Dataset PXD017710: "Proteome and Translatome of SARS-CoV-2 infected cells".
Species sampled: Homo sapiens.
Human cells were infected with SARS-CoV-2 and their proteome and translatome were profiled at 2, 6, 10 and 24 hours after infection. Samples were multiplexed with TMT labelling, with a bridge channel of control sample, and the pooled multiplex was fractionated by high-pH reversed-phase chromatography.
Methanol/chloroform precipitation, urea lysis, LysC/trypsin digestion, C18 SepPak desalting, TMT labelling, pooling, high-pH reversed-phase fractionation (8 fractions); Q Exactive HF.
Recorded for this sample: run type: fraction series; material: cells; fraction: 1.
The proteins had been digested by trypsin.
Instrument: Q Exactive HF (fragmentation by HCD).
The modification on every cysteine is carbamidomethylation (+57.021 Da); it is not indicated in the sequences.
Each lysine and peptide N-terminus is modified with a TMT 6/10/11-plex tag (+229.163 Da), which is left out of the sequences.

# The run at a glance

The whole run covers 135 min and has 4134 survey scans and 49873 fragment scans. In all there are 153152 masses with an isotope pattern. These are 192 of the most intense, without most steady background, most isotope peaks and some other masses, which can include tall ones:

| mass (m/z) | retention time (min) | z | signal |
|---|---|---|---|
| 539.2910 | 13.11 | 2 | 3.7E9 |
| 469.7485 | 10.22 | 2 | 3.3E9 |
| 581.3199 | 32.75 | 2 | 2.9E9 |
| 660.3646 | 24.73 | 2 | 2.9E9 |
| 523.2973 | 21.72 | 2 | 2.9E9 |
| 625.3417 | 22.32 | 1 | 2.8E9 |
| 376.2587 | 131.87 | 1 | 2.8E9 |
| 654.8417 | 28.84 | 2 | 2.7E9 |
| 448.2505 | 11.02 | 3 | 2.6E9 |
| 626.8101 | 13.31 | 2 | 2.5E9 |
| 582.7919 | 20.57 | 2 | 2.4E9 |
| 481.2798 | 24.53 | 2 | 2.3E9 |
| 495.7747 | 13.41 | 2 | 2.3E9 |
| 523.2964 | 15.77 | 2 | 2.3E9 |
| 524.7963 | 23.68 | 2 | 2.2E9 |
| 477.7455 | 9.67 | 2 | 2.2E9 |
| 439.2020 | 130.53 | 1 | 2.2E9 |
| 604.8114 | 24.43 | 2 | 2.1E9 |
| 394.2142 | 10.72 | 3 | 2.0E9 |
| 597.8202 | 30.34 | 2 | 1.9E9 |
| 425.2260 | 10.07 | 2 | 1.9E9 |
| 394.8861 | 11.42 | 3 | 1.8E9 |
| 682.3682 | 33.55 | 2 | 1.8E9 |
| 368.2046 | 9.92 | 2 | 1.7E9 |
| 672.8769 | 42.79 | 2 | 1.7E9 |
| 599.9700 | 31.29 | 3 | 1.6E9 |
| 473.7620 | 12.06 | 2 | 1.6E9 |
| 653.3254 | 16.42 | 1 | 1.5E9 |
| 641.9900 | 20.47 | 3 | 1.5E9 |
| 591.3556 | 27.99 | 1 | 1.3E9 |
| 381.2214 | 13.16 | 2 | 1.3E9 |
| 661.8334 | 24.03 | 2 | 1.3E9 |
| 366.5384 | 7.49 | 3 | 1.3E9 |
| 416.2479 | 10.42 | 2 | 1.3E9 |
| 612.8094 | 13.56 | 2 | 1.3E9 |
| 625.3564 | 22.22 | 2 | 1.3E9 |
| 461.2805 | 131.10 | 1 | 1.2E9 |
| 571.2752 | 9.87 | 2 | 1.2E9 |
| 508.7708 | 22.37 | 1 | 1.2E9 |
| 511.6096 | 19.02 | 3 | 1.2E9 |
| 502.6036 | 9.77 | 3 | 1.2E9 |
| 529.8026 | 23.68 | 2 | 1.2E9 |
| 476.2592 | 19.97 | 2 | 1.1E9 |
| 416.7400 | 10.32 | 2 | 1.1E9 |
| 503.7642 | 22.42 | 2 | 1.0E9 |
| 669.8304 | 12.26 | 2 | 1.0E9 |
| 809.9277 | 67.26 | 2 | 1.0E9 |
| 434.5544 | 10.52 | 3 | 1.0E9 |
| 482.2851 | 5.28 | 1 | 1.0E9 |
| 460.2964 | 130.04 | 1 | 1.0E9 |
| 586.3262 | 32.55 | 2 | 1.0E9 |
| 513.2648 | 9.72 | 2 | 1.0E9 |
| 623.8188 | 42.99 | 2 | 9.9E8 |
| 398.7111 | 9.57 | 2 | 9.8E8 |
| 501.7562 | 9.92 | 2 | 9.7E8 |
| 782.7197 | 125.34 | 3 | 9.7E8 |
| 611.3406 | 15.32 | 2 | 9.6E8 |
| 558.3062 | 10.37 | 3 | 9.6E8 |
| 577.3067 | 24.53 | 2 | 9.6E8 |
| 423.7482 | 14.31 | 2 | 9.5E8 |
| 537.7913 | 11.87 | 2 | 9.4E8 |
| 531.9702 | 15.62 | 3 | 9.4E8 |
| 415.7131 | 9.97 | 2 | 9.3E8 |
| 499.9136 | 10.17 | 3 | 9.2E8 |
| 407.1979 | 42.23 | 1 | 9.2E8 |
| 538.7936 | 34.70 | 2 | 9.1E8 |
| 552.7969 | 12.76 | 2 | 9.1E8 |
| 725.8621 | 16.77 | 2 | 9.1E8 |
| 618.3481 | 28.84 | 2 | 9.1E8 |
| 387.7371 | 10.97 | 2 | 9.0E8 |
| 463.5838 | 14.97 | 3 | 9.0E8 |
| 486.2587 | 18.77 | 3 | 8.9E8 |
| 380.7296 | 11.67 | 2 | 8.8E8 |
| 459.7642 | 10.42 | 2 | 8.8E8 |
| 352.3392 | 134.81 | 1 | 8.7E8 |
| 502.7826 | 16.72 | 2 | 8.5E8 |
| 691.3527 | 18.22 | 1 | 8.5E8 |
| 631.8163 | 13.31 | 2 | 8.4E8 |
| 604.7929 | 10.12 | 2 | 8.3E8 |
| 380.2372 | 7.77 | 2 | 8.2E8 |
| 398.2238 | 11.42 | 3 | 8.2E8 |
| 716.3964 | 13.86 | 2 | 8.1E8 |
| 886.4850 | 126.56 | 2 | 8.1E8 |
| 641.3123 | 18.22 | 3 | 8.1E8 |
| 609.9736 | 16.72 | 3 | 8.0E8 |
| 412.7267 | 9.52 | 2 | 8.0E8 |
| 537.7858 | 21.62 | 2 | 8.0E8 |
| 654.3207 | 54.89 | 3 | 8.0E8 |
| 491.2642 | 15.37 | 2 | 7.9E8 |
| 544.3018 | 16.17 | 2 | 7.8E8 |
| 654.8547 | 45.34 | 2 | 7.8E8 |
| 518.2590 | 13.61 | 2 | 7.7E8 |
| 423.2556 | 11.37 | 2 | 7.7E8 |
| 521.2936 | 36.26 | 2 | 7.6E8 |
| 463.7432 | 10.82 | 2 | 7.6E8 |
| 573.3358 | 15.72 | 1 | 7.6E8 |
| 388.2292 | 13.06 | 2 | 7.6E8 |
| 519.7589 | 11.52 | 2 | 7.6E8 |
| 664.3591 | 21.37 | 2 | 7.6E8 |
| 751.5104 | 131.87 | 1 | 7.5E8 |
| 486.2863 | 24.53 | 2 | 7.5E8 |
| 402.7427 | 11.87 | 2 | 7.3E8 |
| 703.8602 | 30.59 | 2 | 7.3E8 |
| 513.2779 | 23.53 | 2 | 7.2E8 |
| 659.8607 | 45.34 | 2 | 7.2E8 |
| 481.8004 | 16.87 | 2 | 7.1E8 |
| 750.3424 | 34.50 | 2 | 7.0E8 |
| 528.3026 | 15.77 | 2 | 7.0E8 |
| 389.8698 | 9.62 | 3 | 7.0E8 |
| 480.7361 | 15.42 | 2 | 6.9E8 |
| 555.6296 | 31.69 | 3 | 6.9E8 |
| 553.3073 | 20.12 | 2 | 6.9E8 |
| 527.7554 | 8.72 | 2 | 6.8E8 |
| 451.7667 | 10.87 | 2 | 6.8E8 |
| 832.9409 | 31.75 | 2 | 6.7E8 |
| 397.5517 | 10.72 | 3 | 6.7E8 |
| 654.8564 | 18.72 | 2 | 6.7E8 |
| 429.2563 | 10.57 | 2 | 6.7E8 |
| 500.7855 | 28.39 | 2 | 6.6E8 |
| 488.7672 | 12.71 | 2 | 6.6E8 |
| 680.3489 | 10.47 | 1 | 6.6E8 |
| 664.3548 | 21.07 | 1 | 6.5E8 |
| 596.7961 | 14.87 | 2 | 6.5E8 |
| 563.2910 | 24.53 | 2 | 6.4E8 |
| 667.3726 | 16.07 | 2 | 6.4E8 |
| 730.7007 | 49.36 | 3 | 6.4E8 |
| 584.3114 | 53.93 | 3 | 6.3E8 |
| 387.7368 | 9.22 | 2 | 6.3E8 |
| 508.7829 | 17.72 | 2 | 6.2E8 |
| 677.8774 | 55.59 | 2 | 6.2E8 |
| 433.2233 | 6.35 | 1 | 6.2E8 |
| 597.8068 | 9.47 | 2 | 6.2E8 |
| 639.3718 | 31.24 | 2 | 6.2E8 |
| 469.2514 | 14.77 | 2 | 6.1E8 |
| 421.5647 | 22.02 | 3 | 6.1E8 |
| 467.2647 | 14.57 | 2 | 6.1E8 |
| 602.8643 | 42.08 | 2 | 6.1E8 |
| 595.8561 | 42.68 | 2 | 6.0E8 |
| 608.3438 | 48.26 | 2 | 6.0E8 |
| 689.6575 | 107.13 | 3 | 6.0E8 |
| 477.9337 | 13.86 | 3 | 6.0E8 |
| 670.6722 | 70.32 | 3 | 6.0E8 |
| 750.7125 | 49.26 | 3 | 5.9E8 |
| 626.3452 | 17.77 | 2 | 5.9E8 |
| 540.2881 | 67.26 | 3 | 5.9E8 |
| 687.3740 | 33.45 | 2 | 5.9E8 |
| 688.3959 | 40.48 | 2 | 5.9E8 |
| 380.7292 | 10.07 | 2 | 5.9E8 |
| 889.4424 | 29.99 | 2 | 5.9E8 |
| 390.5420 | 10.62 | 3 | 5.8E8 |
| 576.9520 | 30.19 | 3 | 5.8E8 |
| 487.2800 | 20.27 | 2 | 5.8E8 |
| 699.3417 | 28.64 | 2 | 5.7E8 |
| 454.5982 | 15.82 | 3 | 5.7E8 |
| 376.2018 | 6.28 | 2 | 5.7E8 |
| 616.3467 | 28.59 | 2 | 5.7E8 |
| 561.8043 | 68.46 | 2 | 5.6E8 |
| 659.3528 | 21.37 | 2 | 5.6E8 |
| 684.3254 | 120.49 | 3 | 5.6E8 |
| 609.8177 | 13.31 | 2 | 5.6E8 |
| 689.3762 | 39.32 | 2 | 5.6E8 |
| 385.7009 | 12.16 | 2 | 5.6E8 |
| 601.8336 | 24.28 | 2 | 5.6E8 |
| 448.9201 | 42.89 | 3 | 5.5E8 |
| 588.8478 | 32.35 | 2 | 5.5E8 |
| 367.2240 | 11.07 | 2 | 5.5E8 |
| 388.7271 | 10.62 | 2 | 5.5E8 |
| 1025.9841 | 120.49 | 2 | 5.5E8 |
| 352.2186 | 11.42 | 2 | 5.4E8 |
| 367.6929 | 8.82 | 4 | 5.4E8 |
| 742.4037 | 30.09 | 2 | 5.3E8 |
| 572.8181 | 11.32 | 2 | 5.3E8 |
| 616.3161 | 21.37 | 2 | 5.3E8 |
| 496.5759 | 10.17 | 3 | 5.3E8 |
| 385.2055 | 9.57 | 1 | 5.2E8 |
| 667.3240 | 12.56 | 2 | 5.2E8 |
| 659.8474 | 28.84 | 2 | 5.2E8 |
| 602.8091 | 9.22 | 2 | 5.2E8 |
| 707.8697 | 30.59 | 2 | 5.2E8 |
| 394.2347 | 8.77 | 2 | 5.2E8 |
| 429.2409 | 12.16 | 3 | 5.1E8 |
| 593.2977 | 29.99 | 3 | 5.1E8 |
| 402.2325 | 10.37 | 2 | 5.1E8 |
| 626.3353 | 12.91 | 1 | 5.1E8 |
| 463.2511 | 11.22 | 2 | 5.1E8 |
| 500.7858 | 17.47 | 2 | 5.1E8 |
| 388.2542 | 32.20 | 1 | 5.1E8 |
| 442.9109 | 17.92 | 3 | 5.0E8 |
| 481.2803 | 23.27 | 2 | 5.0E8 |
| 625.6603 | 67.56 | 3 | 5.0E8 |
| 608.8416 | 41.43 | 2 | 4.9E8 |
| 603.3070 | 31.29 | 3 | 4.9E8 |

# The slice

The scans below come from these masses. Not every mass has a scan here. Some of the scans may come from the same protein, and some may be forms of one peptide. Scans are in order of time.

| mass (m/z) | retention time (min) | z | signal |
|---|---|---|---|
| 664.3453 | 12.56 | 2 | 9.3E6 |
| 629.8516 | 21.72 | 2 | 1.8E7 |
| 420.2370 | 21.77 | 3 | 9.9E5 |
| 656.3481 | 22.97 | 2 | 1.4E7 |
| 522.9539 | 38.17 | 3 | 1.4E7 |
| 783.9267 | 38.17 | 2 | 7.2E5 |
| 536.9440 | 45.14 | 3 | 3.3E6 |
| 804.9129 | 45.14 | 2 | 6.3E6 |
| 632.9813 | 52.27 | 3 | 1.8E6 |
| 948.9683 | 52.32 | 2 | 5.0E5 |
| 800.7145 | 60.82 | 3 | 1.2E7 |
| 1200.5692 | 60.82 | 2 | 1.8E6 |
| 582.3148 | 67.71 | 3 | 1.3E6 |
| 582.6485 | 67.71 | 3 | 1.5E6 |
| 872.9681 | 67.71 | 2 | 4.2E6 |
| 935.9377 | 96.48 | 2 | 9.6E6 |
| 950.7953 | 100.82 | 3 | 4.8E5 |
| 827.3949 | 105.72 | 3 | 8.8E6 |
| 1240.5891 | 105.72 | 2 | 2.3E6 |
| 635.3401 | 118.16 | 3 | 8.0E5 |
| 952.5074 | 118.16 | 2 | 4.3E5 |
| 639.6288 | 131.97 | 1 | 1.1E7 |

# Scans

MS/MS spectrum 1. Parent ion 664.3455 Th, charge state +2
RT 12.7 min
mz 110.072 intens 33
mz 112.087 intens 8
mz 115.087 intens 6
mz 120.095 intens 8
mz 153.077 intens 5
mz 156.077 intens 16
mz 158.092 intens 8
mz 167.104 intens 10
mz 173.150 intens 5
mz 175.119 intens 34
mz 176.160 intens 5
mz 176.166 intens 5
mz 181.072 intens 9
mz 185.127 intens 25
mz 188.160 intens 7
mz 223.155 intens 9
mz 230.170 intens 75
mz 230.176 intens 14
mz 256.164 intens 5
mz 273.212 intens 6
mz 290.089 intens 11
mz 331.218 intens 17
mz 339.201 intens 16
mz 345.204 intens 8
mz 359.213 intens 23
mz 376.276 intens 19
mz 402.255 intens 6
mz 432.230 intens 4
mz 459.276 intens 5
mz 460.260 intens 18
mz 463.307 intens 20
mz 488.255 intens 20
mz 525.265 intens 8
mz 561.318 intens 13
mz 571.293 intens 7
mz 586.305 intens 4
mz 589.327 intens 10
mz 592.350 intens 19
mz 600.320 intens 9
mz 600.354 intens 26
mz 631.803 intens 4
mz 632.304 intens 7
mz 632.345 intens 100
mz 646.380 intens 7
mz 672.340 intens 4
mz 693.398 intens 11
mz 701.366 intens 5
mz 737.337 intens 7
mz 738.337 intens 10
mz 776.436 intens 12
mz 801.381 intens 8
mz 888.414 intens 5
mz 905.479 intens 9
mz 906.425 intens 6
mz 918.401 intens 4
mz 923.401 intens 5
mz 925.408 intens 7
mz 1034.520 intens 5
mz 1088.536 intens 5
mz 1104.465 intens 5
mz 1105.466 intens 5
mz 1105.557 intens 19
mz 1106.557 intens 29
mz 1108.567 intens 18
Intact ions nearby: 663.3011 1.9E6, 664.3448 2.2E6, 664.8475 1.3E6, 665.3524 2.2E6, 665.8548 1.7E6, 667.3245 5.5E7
Hits:
- EEM[+15.9949]TESK (confidence 99%)
Matched peaks: 230.170 [cleaved tag] | 331.218 [a1] | 359.213 [b1] | 376.276 [y1] | 460.260 [a2] | 463.307 [y2] | 488.255 [b2] | 571.293 [b3-CH4SO] | 592.350 [y3] | 632.345 [parent-CH4SO(2+)] | 672.340 [b4-CH4SO] | 693.398 [y4] | 776.436 [y5-CH4SO] | 801.381 [b5-CH4SO] | 888.414 [b6-CH4SO] | 905.479 [y6-CH4SO]

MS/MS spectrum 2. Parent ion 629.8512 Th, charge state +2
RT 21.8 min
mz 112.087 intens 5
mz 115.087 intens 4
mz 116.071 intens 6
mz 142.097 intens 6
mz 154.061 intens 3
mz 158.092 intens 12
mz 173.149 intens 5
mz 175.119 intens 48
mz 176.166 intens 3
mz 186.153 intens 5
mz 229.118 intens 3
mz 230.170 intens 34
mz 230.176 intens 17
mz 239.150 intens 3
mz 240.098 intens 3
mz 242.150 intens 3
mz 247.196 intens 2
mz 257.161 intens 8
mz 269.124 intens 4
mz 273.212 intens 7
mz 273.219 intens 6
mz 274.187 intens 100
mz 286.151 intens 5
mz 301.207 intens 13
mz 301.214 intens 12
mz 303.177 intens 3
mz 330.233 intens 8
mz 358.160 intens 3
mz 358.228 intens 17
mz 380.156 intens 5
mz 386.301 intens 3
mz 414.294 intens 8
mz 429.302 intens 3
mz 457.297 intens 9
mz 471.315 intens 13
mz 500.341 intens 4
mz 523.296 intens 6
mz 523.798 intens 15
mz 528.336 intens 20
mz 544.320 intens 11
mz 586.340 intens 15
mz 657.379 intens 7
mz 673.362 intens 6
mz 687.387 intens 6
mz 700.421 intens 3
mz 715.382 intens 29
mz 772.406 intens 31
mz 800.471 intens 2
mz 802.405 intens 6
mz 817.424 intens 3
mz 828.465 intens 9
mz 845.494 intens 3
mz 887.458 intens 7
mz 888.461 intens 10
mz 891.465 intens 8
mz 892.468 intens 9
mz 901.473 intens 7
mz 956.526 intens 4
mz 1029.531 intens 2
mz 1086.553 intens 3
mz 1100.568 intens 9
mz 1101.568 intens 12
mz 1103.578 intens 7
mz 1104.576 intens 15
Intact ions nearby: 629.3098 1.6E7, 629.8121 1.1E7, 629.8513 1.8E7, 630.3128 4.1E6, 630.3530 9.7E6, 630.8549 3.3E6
Hits:
- QVEELQQR (confidence 99%)
Matched peaks: 112.087 [imm R-NH3] | 158.092 [y1-NH3] | 175.119 [y1] | 230.170 [cleaved tag] | 286.151 [y2-NH3] | 303.177 [y2] | 330.233 [a1] | 358.160 [int. VEE] | 358.228 [b1] | 429.302 [a2] | 457.297 [b2] | 544.320 [y4] | 586.340 [b3] | 673.362 [y5] | 687.387 [a4] | 715.382 [b4] | 800.471 [a5] | 802.405 [y6] | 828.465 [b5] | 901.473 [y7] | 956.526 [b6]

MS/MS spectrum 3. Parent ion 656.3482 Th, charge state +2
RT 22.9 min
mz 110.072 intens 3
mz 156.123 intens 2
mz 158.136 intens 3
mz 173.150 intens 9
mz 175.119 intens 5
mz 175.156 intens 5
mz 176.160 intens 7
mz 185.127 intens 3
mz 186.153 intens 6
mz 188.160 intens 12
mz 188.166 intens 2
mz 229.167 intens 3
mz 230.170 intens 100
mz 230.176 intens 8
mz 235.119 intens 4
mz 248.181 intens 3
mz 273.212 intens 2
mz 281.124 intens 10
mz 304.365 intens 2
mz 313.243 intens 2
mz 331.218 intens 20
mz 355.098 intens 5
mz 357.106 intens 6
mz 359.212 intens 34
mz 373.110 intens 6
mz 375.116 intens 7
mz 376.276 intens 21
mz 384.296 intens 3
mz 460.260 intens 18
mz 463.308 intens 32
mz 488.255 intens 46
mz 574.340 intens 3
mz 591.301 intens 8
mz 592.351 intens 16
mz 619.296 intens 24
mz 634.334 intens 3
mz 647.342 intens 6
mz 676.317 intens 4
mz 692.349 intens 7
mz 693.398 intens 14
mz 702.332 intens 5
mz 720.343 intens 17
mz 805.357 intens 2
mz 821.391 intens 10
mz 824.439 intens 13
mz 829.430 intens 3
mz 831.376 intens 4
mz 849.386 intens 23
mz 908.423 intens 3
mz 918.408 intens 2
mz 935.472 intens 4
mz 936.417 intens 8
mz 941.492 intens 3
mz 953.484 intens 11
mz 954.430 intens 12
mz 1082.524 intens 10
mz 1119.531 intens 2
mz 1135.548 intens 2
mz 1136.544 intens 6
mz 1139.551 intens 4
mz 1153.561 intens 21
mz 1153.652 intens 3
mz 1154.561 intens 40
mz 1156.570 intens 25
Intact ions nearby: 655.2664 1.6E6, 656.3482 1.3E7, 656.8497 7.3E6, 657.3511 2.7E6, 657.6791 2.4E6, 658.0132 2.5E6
Compared with scan 1, this peptide measures about 15.99 Da lighter. Recurring here: scan 1's b1, b2, y1, y2, y3 and y4.
Hits:
- EEMTESK (confidence 99%)
Matched peaks: 230.170 [cleaved tag] | 331.218 [a1] | 359.212 [b1] | 376.276 [y1] | 460.260 [a2] | 463.308 [y2] | 488.255 [b2] | 574.340 [y3-H2O] | 591.301 [a3] | 592.351 [y3] | 619.296 [b3] | 647.342 [parent-H2O(2+)] | 692.349 [a4] | 693.398 [y4] | 702.332 [b4-H2O] | 720.343 [b4] | 821.391 [a5] | 824.439 [y5] | 831.376 [b5-H2O] | 849.386 [b5] | 908.423 [a6] | 918.408 [b6-H2O] | 935.472 [y6-H2O] | 936.417 [b6] | 953.484 [y6]

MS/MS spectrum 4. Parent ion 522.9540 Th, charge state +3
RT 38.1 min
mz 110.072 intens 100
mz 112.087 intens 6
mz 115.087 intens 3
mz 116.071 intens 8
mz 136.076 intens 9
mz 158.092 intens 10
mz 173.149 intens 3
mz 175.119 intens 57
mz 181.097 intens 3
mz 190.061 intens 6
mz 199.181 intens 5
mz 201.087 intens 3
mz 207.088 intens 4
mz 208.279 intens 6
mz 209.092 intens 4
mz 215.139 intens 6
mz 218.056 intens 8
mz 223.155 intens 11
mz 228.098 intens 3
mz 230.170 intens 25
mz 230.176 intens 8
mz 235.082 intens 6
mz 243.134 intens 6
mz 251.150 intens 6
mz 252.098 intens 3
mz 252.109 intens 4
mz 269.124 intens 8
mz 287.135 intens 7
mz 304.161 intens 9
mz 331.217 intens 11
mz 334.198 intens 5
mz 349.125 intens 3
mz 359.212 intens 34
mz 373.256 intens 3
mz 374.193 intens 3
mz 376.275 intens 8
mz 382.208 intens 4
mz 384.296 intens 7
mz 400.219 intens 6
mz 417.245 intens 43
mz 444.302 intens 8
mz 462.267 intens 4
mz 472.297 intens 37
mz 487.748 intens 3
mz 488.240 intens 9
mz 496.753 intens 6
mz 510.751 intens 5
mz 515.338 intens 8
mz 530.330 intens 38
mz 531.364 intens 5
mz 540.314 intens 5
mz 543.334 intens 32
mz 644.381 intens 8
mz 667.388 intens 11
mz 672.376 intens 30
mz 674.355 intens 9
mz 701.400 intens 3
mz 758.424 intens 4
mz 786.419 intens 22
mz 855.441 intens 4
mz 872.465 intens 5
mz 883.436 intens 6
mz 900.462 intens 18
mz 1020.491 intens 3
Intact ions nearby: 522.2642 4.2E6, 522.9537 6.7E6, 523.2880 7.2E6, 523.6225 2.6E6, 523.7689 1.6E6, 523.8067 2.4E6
Hits:
- ELAENNHILER (confidence 99%)
Matched peaks: 110.072 [imm H] | 112.087 [imm R-NH3] | 158.092 [y1-NH3] | 175.119 [y1] | 201.087 [int. AE] | 215.139 [int. LE-CO] | 223.155 [int. HI-CO] | 230.170 [cleaved tag] | 243.134 [int. LE] | 251.150 [int. HI] | 252.109 [int. NH] | 287.135 [y2-NH3] | 304.161 [y2] | 331.217 [a1] | 334.198 [y5(2+)] | 359.212 [b1] | 400.219 [y3-NH3] | 417.245 [y3] | 444.302 [a2] | 472.297 [b2] | 510.751 [b7-NH3(2+)] | 515.338 [a3] | 530.330 [y4] | 543.334 [b3] | 644.381 [a4] | 667.388 [y5] | 672.376 [b4] | 758.424 [a5] | 786.419 [b5] | 872.465 [a6] | 883.436 [b6-NH3] | 900.462 [b6] | 1020.491 [b7-NH3]

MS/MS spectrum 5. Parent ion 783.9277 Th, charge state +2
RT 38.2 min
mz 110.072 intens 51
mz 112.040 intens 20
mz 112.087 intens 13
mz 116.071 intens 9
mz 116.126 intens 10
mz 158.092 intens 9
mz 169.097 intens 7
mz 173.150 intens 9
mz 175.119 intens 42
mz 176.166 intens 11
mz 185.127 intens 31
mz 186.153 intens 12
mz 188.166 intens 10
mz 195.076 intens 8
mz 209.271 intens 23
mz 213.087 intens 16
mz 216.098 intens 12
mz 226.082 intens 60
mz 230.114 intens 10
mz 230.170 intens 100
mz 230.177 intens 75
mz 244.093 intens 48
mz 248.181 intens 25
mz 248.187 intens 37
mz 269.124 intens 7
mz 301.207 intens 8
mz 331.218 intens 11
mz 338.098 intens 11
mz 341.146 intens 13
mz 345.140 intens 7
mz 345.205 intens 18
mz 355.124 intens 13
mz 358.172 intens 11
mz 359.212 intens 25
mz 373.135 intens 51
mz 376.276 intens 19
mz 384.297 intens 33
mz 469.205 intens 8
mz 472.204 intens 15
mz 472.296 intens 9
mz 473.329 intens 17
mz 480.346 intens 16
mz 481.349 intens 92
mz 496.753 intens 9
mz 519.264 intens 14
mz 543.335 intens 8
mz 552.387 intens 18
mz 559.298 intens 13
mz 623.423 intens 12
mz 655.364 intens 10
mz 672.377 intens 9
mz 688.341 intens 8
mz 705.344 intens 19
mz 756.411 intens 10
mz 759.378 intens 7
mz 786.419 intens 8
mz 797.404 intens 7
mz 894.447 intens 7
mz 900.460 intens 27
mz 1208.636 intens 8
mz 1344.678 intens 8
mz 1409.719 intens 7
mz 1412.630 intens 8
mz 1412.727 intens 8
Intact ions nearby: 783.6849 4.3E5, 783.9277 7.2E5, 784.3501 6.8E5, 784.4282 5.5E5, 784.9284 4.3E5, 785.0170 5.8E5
Same neutral mass as scan 4, at another charge and at about the same time. Recurring here: scan 4's b1, b2, b3, b4, b5, b6 and y1.
Hits:
- ELAENNHILER (confidence 99%)
Matched peaks: 110.072 [imm H] | 112.087 [imm R-NH3] | 158.092 [y1-NH3] | 175.119 [y1] | 230.170 [cleaved tag] | 331.218 [a1] | 359.212 [b1] | 472.296 [b2] | 519.264 [b7(2+)] | 543.335 [b3] | 672.377 [b4] | 786.419 [b5] | 900.460 [b6] | 1208.636 [y10]

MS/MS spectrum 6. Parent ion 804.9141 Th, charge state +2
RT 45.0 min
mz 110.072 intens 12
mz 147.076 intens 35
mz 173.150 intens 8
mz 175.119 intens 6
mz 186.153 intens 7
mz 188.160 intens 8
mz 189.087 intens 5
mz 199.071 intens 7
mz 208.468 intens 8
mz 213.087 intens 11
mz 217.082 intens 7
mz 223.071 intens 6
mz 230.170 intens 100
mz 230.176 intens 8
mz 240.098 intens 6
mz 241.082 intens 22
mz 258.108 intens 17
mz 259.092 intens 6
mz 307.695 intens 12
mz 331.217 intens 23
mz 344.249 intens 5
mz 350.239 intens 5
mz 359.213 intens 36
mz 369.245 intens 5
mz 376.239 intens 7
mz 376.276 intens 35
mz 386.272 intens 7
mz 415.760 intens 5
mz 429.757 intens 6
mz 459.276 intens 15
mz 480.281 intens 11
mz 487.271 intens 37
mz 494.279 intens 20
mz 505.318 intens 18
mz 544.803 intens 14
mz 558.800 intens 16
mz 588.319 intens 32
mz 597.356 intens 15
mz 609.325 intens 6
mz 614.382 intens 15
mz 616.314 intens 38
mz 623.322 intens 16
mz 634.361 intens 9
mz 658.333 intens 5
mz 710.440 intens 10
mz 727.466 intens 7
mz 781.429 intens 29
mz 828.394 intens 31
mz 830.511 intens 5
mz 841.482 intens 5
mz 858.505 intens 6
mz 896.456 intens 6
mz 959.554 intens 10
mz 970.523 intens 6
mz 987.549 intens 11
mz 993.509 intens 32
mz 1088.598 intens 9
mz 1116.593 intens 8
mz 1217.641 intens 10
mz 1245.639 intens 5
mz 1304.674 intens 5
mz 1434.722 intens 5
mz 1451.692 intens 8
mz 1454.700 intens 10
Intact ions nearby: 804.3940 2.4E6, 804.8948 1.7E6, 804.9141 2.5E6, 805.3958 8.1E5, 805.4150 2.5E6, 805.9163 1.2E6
Hits:
- EQEPDFEEK (confidence 99%)
Matched peaks: 230.170 [cleaved tag] | 331.217 [a1] | 359.213 [b1] | 376.276 [y1] | 459.276 [a2] | 487.271 [b2] | 505.318 [y2] | 588.319 [a3] | 616.314 [b3] | 634.361 [y3] | 781.429 [y4] | 828.394 [b5] | 896.456 [y5] | 993.509 [y6]

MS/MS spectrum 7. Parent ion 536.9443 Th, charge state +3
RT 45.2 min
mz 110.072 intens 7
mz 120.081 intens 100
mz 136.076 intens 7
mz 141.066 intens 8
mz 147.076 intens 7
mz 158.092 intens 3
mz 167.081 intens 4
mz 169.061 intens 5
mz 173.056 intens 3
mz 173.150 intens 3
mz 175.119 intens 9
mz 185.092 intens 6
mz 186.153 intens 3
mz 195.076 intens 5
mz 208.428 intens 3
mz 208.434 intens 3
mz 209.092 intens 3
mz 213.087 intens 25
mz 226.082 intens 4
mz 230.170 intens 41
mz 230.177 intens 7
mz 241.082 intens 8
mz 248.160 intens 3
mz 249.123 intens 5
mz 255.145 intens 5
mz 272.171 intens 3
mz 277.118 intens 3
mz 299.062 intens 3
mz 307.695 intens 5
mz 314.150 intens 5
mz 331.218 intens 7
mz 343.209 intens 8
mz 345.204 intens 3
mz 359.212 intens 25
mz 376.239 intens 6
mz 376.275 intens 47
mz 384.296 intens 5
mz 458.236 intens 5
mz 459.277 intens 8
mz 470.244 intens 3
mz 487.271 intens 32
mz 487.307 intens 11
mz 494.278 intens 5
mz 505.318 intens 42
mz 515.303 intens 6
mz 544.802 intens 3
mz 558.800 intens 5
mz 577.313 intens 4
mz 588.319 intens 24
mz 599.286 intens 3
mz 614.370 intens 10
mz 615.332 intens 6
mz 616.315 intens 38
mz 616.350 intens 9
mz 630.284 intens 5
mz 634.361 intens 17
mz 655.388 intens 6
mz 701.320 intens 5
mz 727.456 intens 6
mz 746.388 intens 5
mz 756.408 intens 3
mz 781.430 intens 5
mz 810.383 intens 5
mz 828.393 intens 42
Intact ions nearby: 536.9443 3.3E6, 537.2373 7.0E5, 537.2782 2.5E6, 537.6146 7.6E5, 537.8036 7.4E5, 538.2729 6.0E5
The same neutral mass as scan 6, in a different charge state and at about the same time. Shared peaks include scan 6's b1, b2, b3, b5, y1, y2, y3 and y4.
Hits:
- EQEPDFEEK (confidence 99%)
Matched peaks: 120.081 [imm F] | 185.092 [int. PD-CO] | 213.087 [int. PD] | 230.170 [cleaved tag] | 249.123 [int. FE-CO] | 277.118 [int. FE] | 331.218 [a1] | 359.212 [b1] | 376.275 [y1] | 459.277 [a2] | 470.244 [b2-NH3] | 487.271 [b2] | 487.307 [y2-H2O] | 505.318 [y2] | 588.319 [a3] | 599.286 [b3-NH3] | 616.315 [b3] | 616.350 [y3-H2O] | 634.361 [y3] | 781.430 [y4] | 810.383 [b5-H2O] | 828.393 [b5]

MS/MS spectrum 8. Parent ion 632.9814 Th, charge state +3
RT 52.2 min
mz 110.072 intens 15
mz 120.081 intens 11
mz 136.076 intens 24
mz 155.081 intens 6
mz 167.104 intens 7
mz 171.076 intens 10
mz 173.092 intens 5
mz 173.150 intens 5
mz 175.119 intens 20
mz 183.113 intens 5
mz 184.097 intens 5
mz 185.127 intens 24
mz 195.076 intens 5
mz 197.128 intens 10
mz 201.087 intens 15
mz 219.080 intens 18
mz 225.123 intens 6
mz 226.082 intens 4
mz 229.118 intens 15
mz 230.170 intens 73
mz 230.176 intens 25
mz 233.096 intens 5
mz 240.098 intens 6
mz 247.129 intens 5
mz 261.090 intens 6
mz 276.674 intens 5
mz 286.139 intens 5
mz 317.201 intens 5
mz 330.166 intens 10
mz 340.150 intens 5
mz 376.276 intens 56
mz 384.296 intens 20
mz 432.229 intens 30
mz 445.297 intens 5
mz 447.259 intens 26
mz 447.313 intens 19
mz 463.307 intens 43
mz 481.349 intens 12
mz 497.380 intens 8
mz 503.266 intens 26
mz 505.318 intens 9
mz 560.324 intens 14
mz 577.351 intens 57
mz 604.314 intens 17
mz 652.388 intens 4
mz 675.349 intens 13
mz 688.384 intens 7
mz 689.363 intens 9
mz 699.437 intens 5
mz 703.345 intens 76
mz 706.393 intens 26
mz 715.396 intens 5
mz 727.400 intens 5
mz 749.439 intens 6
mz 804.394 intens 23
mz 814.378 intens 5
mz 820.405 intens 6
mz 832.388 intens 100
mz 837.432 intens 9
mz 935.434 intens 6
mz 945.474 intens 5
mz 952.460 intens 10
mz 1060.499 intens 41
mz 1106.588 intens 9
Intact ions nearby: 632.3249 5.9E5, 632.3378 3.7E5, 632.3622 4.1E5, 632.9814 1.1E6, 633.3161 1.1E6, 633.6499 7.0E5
Hits:
- SDAEAEIDMENSK (confidence 99%)
Matched peaks: 173.092 [int. AE-CO] | 201.087 [int. AE] | 229.118 [int. ID] | 230.170 [cleaved tag] | 233.096 [int. ME-CO] | 261.090 [int. ME] | 317.201 [b1] | 376.276 [y1] | 432.229 [b2] | 445.297 [y2-H2O] | 463.307 [y2] | 503.266 [b3] | 560.324 [y3-NH3] | 577.351 [y3] | 675.349 [a5] | 688.384 [y4-H2O] | 689.363 [y4-NH3] | 703.345 [b5] | 706.393 [y4] | 804.394 [a6] | 814.378 [b6-H2O] | 820.405 [y5-NH3] | 832.388 [b6] | 837.432 [y5] | 935.434 [y6-NH3] | 945.474 [b7] | 952.460 [y6] | 1060.499 [b8]

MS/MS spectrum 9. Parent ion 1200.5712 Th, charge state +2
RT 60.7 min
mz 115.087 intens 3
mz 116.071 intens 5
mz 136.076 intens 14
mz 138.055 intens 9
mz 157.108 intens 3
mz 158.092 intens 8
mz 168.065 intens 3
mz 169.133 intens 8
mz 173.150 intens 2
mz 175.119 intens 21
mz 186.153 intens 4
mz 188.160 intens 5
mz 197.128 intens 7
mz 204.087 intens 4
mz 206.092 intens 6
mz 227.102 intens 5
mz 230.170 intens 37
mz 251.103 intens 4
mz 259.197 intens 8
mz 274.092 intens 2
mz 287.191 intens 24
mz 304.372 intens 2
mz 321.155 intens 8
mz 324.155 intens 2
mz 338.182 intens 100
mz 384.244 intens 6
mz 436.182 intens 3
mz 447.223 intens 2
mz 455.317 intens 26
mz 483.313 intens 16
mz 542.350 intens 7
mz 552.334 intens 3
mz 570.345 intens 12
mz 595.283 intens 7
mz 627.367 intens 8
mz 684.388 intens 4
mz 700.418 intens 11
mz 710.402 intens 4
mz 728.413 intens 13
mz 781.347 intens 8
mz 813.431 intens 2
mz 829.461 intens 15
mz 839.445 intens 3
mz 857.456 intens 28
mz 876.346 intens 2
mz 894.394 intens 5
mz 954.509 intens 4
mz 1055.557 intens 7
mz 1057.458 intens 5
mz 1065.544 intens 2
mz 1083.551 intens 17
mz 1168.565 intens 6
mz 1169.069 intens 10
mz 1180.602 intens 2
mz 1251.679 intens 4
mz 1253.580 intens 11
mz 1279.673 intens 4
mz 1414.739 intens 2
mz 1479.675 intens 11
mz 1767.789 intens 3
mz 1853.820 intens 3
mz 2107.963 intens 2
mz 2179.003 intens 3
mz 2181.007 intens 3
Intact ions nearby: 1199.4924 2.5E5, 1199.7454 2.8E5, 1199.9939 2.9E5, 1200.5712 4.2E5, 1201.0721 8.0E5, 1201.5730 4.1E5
Hits:
- GPVSGTEPEPVYSM[+15.9949]EAADYR (confidence 99%)
Matched peaks: 136.076 [imm Y] | 157.108 [y1-H2O] | 158.092 [y1-NH3] | 169.133 [int. PV-CO] | 175.119 [y1] | 197.128 [int. PV] | 227.102 [int. EP] | 230.170 [cleaved tag] | 251.103 [int. YS] | 259.197 [a1] | 287.191 [b1] | 321.155 [y2-NH3] | 324.155 [int. PEP] | 338.182 [y2] | 384.244 [b2] | 436.182 [y3-NH3] | 447.223 [int. PVYS] | 455.317 [a3] | 483.313 [b3] | 542.350 [a4] | 552.334 [b4-H2O] | 570.345 [b4] | 595.283 [y5] | 627.367 [b5] | 700.418 [a6] | 710.402 [b6-H2O] | 728.413 [b6] | 829.461 [a7] | 839.445 [b7-H2O] | 857.456 [b7] | 894.394 [y8-CH4SO] | 954.509 [b8] | 1055.557 [a9] | 1057.458 [y9-CH4SO] | 1065.544 [b9-H2O] | 1083.551 [b9] | 1168.565 [parent-CH4SO(2+)] | 1169.069 [parent-CH4SO(2+) isotope] | 1180.602 [b10] | 1251.679 [a11] | 1253.580 [y11-CH4SO] | 1279.673 [b11] | 1479.675 [y13-CH4SO] | 1853.820 [y17-CH4SO]

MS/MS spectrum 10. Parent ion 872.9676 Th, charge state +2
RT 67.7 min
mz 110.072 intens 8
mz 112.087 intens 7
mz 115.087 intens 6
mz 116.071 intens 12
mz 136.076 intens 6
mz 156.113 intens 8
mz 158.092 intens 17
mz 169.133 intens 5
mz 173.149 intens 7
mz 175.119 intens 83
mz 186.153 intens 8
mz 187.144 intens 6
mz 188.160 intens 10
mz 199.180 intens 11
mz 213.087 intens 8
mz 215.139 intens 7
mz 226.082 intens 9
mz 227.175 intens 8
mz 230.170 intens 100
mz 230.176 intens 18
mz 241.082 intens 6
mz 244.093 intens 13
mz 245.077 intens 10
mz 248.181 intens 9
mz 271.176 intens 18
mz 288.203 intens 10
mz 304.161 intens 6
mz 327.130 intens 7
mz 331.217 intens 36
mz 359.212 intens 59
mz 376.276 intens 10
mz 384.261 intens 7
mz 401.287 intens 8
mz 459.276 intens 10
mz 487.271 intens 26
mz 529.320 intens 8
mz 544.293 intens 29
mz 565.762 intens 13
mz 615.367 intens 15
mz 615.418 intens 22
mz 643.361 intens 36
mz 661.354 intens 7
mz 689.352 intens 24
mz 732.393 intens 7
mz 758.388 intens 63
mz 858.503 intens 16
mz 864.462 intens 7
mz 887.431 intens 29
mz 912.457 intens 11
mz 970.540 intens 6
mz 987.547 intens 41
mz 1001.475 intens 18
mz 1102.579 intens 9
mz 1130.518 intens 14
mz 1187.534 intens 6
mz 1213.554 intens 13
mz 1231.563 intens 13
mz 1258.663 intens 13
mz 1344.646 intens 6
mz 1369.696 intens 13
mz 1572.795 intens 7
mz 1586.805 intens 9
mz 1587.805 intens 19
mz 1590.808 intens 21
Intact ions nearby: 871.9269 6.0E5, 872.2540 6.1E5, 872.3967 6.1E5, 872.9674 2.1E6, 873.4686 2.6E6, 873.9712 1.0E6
Hits:
- EQGVDENETLLLR (confidence 99%)
Matched peaks: 112.087 [imm R-NH3] | 158.092 [y1-NH3] | 175.119 [y1] | 187.144 [int. TL-CO] | 199.180 [int. LL-CO] | 215.139 [int. TL] | 226.082 [int. EN-H2O] | 227.175 [int. LL] | 230.170 [cleaved tag] | 244.093 [int. EN] | 245.077 [int. DE] | 271.176 [y2-NH3] | 288.203 [y2] | 331.217 [a1] | 359.212 [b1] | 384.261 [y3-NH3] | 401.287 [y3] | 459.276 [a2] | 487.271 [b2] | 544.293 [b3] | 615.367 [a4] | 615.418 [y5] | 643.361 [b4] | 758.388 [b5] | 858.503 [y7] | 864.462 [parent-NH3(2+)] | 887.431 [b6] | 987.547 [y8] | 1001.475 [b7] | 1102.579 [y9] | 1130.518 [b8] | 1213.554 [b9-H2O] | 1231.563 [b9] | 1258.663 [y11] | 1344.646 [b10] | 1369.696 [y12-NH3]

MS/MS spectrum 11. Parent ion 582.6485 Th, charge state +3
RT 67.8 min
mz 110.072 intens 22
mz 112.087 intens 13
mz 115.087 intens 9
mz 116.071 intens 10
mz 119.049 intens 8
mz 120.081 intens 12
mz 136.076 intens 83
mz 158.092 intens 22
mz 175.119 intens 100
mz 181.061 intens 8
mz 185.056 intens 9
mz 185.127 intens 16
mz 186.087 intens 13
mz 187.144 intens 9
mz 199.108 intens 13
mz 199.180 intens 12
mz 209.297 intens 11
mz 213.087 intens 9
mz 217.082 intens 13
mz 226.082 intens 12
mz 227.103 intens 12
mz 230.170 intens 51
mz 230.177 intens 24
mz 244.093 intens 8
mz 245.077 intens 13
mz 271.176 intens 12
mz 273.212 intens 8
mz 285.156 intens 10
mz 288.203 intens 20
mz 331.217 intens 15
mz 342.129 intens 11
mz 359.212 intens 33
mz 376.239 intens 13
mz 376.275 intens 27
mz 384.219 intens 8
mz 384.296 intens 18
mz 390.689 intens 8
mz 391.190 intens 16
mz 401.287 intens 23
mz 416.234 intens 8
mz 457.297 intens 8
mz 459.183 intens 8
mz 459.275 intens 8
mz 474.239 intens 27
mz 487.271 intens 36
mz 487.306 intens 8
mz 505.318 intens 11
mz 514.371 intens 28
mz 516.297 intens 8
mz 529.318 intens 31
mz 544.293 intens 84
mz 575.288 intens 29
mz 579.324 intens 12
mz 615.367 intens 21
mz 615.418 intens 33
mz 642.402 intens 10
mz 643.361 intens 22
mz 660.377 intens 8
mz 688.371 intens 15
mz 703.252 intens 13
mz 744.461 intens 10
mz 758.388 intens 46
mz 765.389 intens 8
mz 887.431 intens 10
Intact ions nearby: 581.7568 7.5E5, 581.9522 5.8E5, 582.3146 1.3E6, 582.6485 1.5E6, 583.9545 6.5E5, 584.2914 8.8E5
Hits:
- EQGVDENETLLLR as its M+1 isotope (confidence 99%)
Matched peaks: 112.087 [imm R-NH3] | 158.092 [y1-NH3] | 175.119 [y1] | 186.087 [int. QG] | 217.082 [int. DE-CO] | 226.082 [int. EN-H2O] | 230.170 [cleaved tag] | 244.093 [int. EN] | 245.077 [int. DE] | 271.176 [y2-NH3] | 285.156 [int. QGV] | 288.203 [y2] | 331.217 [a1] | 359.212 [b1] | 401.287 [y3] | 459.275 [a2] | 487.271 [b2] | 514.371 [y4] | 516.297 [a3] | 544.293 [b3] | 615.367 [a4] | 615.418 [y5] | 643.361 [b4] | 744.461 [y6] | 758.388 [b5] | 887.431 [b6]

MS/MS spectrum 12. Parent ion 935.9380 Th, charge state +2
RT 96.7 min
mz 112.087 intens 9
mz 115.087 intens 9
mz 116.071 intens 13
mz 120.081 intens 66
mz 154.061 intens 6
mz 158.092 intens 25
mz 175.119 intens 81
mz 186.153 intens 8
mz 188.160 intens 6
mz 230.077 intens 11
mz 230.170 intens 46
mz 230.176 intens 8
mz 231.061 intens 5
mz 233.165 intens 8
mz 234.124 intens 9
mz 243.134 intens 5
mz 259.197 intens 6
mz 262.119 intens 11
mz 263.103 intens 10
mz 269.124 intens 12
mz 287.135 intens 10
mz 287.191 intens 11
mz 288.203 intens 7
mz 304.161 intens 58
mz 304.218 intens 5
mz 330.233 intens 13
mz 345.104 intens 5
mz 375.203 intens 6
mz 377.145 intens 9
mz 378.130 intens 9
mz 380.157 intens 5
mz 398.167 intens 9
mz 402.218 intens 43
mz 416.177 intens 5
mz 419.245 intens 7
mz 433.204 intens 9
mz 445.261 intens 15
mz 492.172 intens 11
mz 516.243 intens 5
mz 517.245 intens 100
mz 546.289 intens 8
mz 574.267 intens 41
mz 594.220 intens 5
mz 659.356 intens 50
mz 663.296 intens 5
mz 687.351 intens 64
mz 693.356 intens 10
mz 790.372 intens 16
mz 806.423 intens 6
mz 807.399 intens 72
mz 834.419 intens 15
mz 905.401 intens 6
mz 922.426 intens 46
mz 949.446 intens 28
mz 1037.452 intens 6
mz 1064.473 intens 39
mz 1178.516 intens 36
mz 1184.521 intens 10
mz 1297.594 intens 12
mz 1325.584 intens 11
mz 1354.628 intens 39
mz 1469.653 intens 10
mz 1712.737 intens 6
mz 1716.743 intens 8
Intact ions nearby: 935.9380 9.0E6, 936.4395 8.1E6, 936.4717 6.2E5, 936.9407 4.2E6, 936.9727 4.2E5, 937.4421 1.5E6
Hits:
- GDDGIFDDNFIEER (confidence 99%)
Matched peaks: 112.087 [imm R-NH3] | 120.081 [imm F] | 158.092 [y1-NH3] | 175.119 [y1] | 230.077 [int. DN] | 230.170 [cleaved tag] | 231.061 [int. DD] | 234.124 [int. NF-CO] | 243.134 [int. IE] | 259.197 [a1] | 262.119 [int. NF] | 263.103 [int. FD] | 287.135 [y2-NH3] | 287.191 [b1] | 304.161 [y2] | 345.104 [int. DDN] | 375.203 [int. NFI] | 377.145 [int. DNF] | 378.130 [int. FDD] | 402.218 [b2] | 416.177 [y3-NH3] | 433.204 [y3] | 492.172 [int. FDDN] | 517.245 [b3] | 546.289 [y4] | 574.267 [b4] | 659.356 [a5] | 687.351 [b5] | 693.356 [y5] | 790.372 [y6-NH3] | 806.423 [a6] | 807.399 [y6] | 834.419 [b6] | 905.401 [y7-NH3] | 922.426 [y7] | 949.446 [b7] | 1037.452 [y8] | 1064.473 [b8] | 1178.516 [b9] | 1184.521 [y9] | 1297.594 [y10] | 1325.584 [b10] | 1354.628 [y11] | 1469.653 [y12]

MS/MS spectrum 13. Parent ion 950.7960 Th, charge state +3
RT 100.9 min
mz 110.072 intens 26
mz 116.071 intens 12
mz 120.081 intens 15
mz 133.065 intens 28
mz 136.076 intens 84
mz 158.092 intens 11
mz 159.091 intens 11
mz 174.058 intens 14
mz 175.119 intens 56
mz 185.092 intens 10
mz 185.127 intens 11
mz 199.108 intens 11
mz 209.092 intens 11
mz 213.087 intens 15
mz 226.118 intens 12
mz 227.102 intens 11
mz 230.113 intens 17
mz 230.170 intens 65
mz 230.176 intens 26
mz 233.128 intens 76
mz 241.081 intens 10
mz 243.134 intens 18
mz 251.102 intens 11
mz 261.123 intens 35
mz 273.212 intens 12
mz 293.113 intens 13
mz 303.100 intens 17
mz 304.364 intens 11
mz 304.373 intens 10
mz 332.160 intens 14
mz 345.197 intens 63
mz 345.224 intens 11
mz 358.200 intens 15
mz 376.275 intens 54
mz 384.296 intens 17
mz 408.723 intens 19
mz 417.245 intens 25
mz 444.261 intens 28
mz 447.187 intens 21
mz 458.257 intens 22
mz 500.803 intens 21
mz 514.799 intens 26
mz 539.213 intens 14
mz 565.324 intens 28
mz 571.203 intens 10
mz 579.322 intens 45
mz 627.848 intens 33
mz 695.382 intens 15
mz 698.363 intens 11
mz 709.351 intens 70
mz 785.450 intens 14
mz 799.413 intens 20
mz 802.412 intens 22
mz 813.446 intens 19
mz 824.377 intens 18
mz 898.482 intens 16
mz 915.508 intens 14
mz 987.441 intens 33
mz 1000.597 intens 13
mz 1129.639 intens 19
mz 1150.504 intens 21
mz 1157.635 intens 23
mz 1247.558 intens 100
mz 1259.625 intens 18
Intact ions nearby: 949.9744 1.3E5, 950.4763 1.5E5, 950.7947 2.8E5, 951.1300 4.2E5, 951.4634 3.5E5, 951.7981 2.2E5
Hits:
- DVRDTVLEPYADPYYDYEIER (confidence 99%)
Matched peaks: 136.076 [imm Y] | 158.092 [y1-NH3] | 175.119 [y1] | 185.092 [int. DP-CO] | 199.108 [int. EP-CO] | 209.092 [int. EP-H2O] | 213.087 [int. DP] | 227.102 [int. EP] | 230.170 [cleaved tag] | 233.128 [int. PY-CO] | 243.134 [int. LE] | 261.123 [int. PY] | 293.113 [int. YE] | 332.160 [int. PYA] | 345.197 [b1] | 358.200 [b4(2+)] | 408.723 [b5(2+)] | 417.245 [y3] | 444.261 [b2] | 447.187 [int. PYAD] | 458.257 [b6(2+)] | 514.799 [b7(2+)] | 539.213 [int. DPYY] | 571.203 [int. YDYE] | 579.322 [b8(2+)] | 627.848 [b9(2+)] | 698.363 [b4-NH3] | 709.351 [y5] | 799.413 [b5-NH3] | 802.412 [b12(2+)] | 824.377 [y6] | 898.482 [b6-NH3] | 915.508 [b6] | 987.441 [y7] | 1129.639 [a8] | 1150.504 [y8] | 1157.635 [b8] | 1247.558 [y9]

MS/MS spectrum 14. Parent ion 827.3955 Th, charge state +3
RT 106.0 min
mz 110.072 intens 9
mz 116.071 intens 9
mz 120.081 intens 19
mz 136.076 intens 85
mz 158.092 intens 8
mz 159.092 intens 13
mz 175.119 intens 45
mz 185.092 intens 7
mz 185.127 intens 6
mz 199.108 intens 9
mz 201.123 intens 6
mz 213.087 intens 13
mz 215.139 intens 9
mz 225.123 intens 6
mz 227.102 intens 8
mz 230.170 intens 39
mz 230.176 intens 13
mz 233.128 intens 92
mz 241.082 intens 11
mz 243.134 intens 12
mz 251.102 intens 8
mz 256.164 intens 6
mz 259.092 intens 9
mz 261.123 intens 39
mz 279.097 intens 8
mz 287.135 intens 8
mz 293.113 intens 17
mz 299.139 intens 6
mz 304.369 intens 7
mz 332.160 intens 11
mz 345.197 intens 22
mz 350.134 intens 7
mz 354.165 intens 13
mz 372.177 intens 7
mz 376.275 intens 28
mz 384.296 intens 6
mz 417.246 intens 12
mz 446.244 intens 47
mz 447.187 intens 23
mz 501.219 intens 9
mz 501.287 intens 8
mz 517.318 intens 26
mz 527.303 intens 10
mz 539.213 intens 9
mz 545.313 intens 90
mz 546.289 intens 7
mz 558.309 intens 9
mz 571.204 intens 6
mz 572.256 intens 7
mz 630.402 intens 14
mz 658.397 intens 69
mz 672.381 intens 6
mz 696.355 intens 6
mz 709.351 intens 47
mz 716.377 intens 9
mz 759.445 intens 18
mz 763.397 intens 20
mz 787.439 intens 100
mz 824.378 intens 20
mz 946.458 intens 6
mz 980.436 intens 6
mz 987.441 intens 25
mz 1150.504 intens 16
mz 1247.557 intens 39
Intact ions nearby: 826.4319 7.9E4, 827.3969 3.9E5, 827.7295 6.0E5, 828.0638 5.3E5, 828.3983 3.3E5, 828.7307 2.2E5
Compared with scan 13, the neutral mass is about 370.20 Da lighter. Recurring here: scan 13's b1, y1, y3, y5, y6, y7, y8 and y9. Shifted by that mass: that scan's b6 to 545.313 (b3 here), b8 to 787.439 (b5 here).
Hits:
- DTVLEPYADPYYDYEIER (confidence 99%)
Matched peaks: 136.076 [imm Y] | 158.092 [y1-NH3] | 175.119 [y1] | 185.092 [int. DP-CO] | 199.108 [int. EP-CO] | 201.123 [int. TV] | 213.087 [int. DP] | 215.139 [int. LE-CO] | 225.123 [int. LE-H2O] | 227.102 [int. EP] | 230.170 [cleaved tag] | 233.128 [int. PY-CO] | 243.134 [int. LE] | 251.102 [int. YD-CO] | 261.123 [int. PY] | 279.097 [int. YD] | 287.135 [y2-NH3] | 293.113 [int. YE] | 332.160 [int. PYA] | 345.197 [b1] | 350.134 [int. YAD] | 354.165 [int. EIE-H2O] | 372.177 [int. EIE] | 417.246 [y3] | 446.244 [b2] | 447.187 [int. PYAD] | 517.318 [a3] | 527.303 [b3-H2O] | 539.213 [int. DPYY] | 545.313 [b3] | 546.289 [y4] | 571.204 [int. YDYE] | 630.402 [a4] | 658.397 [b4] | 709.351 [y5] | 759.445 [a5] | 787.439 [b5] | 824.378 [y6] | 987.441 [y7] | 1150.504 [y8] | 1247.557 [y9]

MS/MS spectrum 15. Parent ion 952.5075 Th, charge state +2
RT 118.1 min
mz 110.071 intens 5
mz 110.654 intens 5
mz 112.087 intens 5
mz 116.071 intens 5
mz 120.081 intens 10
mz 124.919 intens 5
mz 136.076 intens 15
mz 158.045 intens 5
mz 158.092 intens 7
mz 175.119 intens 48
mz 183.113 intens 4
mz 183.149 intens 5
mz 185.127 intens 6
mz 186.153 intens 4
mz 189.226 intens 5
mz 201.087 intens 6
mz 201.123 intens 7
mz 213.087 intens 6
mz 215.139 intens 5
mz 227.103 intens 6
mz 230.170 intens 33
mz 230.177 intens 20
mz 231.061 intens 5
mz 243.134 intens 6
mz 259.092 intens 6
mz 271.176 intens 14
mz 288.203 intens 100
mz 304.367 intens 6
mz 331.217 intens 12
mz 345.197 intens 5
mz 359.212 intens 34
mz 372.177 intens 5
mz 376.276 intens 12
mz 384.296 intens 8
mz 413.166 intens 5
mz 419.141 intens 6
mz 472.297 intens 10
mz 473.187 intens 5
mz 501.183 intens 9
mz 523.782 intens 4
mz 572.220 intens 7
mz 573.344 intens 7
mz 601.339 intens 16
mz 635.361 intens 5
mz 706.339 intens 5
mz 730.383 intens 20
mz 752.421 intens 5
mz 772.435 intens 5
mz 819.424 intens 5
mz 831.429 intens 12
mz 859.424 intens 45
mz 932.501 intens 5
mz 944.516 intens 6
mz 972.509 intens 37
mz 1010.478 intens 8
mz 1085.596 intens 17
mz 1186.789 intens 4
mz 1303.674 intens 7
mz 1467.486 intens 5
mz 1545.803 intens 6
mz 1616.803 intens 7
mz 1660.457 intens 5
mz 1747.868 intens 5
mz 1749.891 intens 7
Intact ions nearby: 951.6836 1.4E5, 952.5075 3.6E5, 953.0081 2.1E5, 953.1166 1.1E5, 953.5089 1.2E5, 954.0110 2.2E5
Hits:
- ELEEELLLSSEDLR (confidence 99%)
Matched peaks: 112.087 [imm R-NH3] | 158.092 [y1-NH3] | 175.119 [y1] | 183.113 [int. LS-H2O] | 201.123 [int. LS] | 215.139 [int. LE-CO] | 230.170 [cleaved tag] | 243.134 [int. LE] | 259.092 [int. EE] | 271.176 [y2-NH3] | 288.203 [y2] | 331.217 [a1] | 359.212 [b1] | 372.177 [int. LEE] | 419.141 [int. SSED] | 472.297 [b2] | 573.344 [a3] | 601.339 [b3] | 706.339 [y6] | 730.383 [b4] | 819.424 [y7] | 831.429 [a5] | 859.424 [b5] | 932.501 [y8] | 944.516 [a6] | 972.509 [b6] | 1085.596 [b7] | 1303.674 [y11] | 1545.803 [y13] | 1616.803 [b12]

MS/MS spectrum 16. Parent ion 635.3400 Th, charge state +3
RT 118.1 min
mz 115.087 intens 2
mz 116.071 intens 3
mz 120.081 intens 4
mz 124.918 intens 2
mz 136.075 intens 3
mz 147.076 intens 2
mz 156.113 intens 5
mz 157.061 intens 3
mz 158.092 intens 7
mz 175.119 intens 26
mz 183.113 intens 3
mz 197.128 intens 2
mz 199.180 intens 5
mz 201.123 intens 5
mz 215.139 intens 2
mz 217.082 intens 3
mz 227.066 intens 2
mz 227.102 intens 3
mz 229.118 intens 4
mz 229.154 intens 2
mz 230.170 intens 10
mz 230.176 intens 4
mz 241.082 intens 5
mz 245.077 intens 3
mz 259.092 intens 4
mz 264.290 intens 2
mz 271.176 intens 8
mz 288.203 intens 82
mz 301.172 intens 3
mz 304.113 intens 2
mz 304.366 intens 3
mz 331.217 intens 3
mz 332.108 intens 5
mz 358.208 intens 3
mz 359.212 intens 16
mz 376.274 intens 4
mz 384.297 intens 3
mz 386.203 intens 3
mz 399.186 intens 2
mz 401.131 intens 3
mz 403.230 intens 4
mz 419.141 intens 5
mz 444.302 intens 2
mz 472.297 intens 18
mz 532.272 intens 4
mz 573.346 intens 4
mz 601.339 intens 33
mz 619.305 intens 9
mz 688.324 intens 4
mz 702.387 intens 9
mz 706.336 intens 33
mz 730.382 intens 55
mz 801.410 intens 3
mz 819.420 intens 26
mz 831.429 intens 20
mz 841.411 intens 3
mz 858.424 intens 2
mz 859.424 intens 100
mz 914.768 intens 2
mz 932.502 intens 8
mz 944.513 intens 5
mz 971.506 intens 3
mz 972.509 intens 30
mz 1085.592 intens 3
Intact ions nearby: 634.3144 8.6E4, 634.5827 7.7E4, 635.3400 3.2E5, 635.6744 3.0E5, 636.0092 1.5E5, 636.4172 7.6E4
Same neutral mass as scan 15, in a different charge state and at about the same time. Shared peaks include scan 15's b5, b6, b7, y1, y2, y6, y7 and y8.
Hits:
- ELEEELLLSSEDLR (confidence 99%)
Matched peaks: 158.092 [y1-NH3] | 175.119 [y1] | 183.113 [int. LS-H2O] | 201.123 [int. LS] | 217.082 [int. SE] | 227.066 [int. ED-H2O] | 229.118 [int. DL] | 230.170 [cleaved tag] | 241.082 [int. EE-H2O] | 245.077 [int. ED] | 259.092 [int. EE] | 271.176 [y2-NH3] | 288.203 [y2] | 304.113 [int. SSE] | 331.217 [a1] | 332.108 [int. SED] | 359.212 [b1] | 386.203 [y3-NH3] | 403.230 [y3] | 419.141 [int. SSED] | 444.302 [a2] | 472.297 [b2] | 532.272 [y4] | 573.346 [a3] | 601.339 [b3] | 619.305 [y5] | 688.324 [y6-H2O] | 702.387 [a4] | 706.336 [y6] | 730.382 [b4] | 801.410 [y7-H2O] | 819.420 [y7] | 831.429 [a5] | 841.411 [b5-H2O] | 859.424 [b5] | 932.502 [y8] | 944.513 [a6] | 972.509 [b6] | 1085.592 [b7]

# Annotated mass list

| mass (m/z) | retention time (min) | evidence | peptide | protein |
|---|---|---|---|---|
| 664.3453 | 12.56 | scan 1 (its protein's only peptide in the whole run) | EEM[+15.9949]TESK | U2SURP (rests on one peptide) |
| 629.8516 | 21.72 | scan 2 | QVEELQQR | PYM1 |
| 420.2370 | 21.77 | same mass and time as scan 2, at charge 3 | QVEELQQR | PYM1 |
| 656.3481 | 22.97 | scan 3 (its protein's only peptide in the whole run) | EEMTESK | U2SURP (rests on one peptide) |
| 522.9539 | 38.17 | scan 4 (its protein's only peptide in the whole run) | ELAENNHILER | TBK1 (rests on one peptide) |
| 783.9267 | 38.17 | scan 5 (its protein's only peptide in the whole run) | ELAENNHILER | TBK1 (rests on one peptide) |
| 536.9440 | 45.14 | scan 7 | EQEPDFEEK | ZC3H18 |
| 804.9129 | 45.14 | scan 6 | EQEPDFEEK | ZC3H18 |
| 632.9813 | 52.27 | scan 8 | SDAEAEIDMENSK | TLN2 |
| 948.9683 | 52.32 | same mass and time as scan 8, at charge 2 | SDAEAEIDMENSK | TLN2 |
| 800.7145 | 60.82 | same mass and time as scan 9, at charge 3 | GPVSGTEPEPVYSM[+15.9949]EAADYR | CTTN |
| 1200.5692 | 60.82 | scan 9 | GPVSGTEPEPVYSM[+15.9949]EAADYR | CTTN |
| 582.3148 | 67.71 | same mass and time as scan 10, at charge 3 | EQGVDENETLLLR | TLN2 |
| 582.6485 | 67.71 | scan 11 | EQGVDENETLLLR as its M+1 isotope | TLN2 |
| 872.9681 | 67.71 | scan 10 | EQGVDENETLLLR | TLN2 |
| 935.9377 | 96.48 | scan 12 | GDDGIFDDNFIEER | SNX3 |
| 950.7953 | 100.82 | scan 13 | DVRDTVLEPYADPYYDYEIER | ZC3H18 |
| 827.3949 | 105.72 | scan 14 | DTVLEPYADPYYDYEIER | ZC3H18 |
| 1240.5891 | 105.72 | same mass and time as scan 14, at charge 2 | DTVLEPYADPYYDYEIER | ZC3H18 |
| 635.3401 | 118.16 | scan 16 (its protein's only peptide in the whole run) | ELEEELLLSSEDLR | BCAR3 (rests on one peptide) |
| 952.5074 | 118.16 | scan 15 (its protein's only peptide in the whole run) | ELEEELLLSSEDLR | BCAR3 (rests on one peptide) |
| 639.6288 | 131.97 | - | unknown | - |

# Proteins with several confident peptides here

- Scans 6, 7, 13 and 14: 3 peptides of Zinc finger CCCH domain-containing protein 18 (ZC3H18, Q86VM9). These scans cover residues 320-328 and 358-378 of its 953 residues.
- Scans 8, 10 and 11: 2 peptides of Talin-2 (TLN2, Q9Y4G6). These scans cover residues 184-196 and 845-857 of its 2542 residues.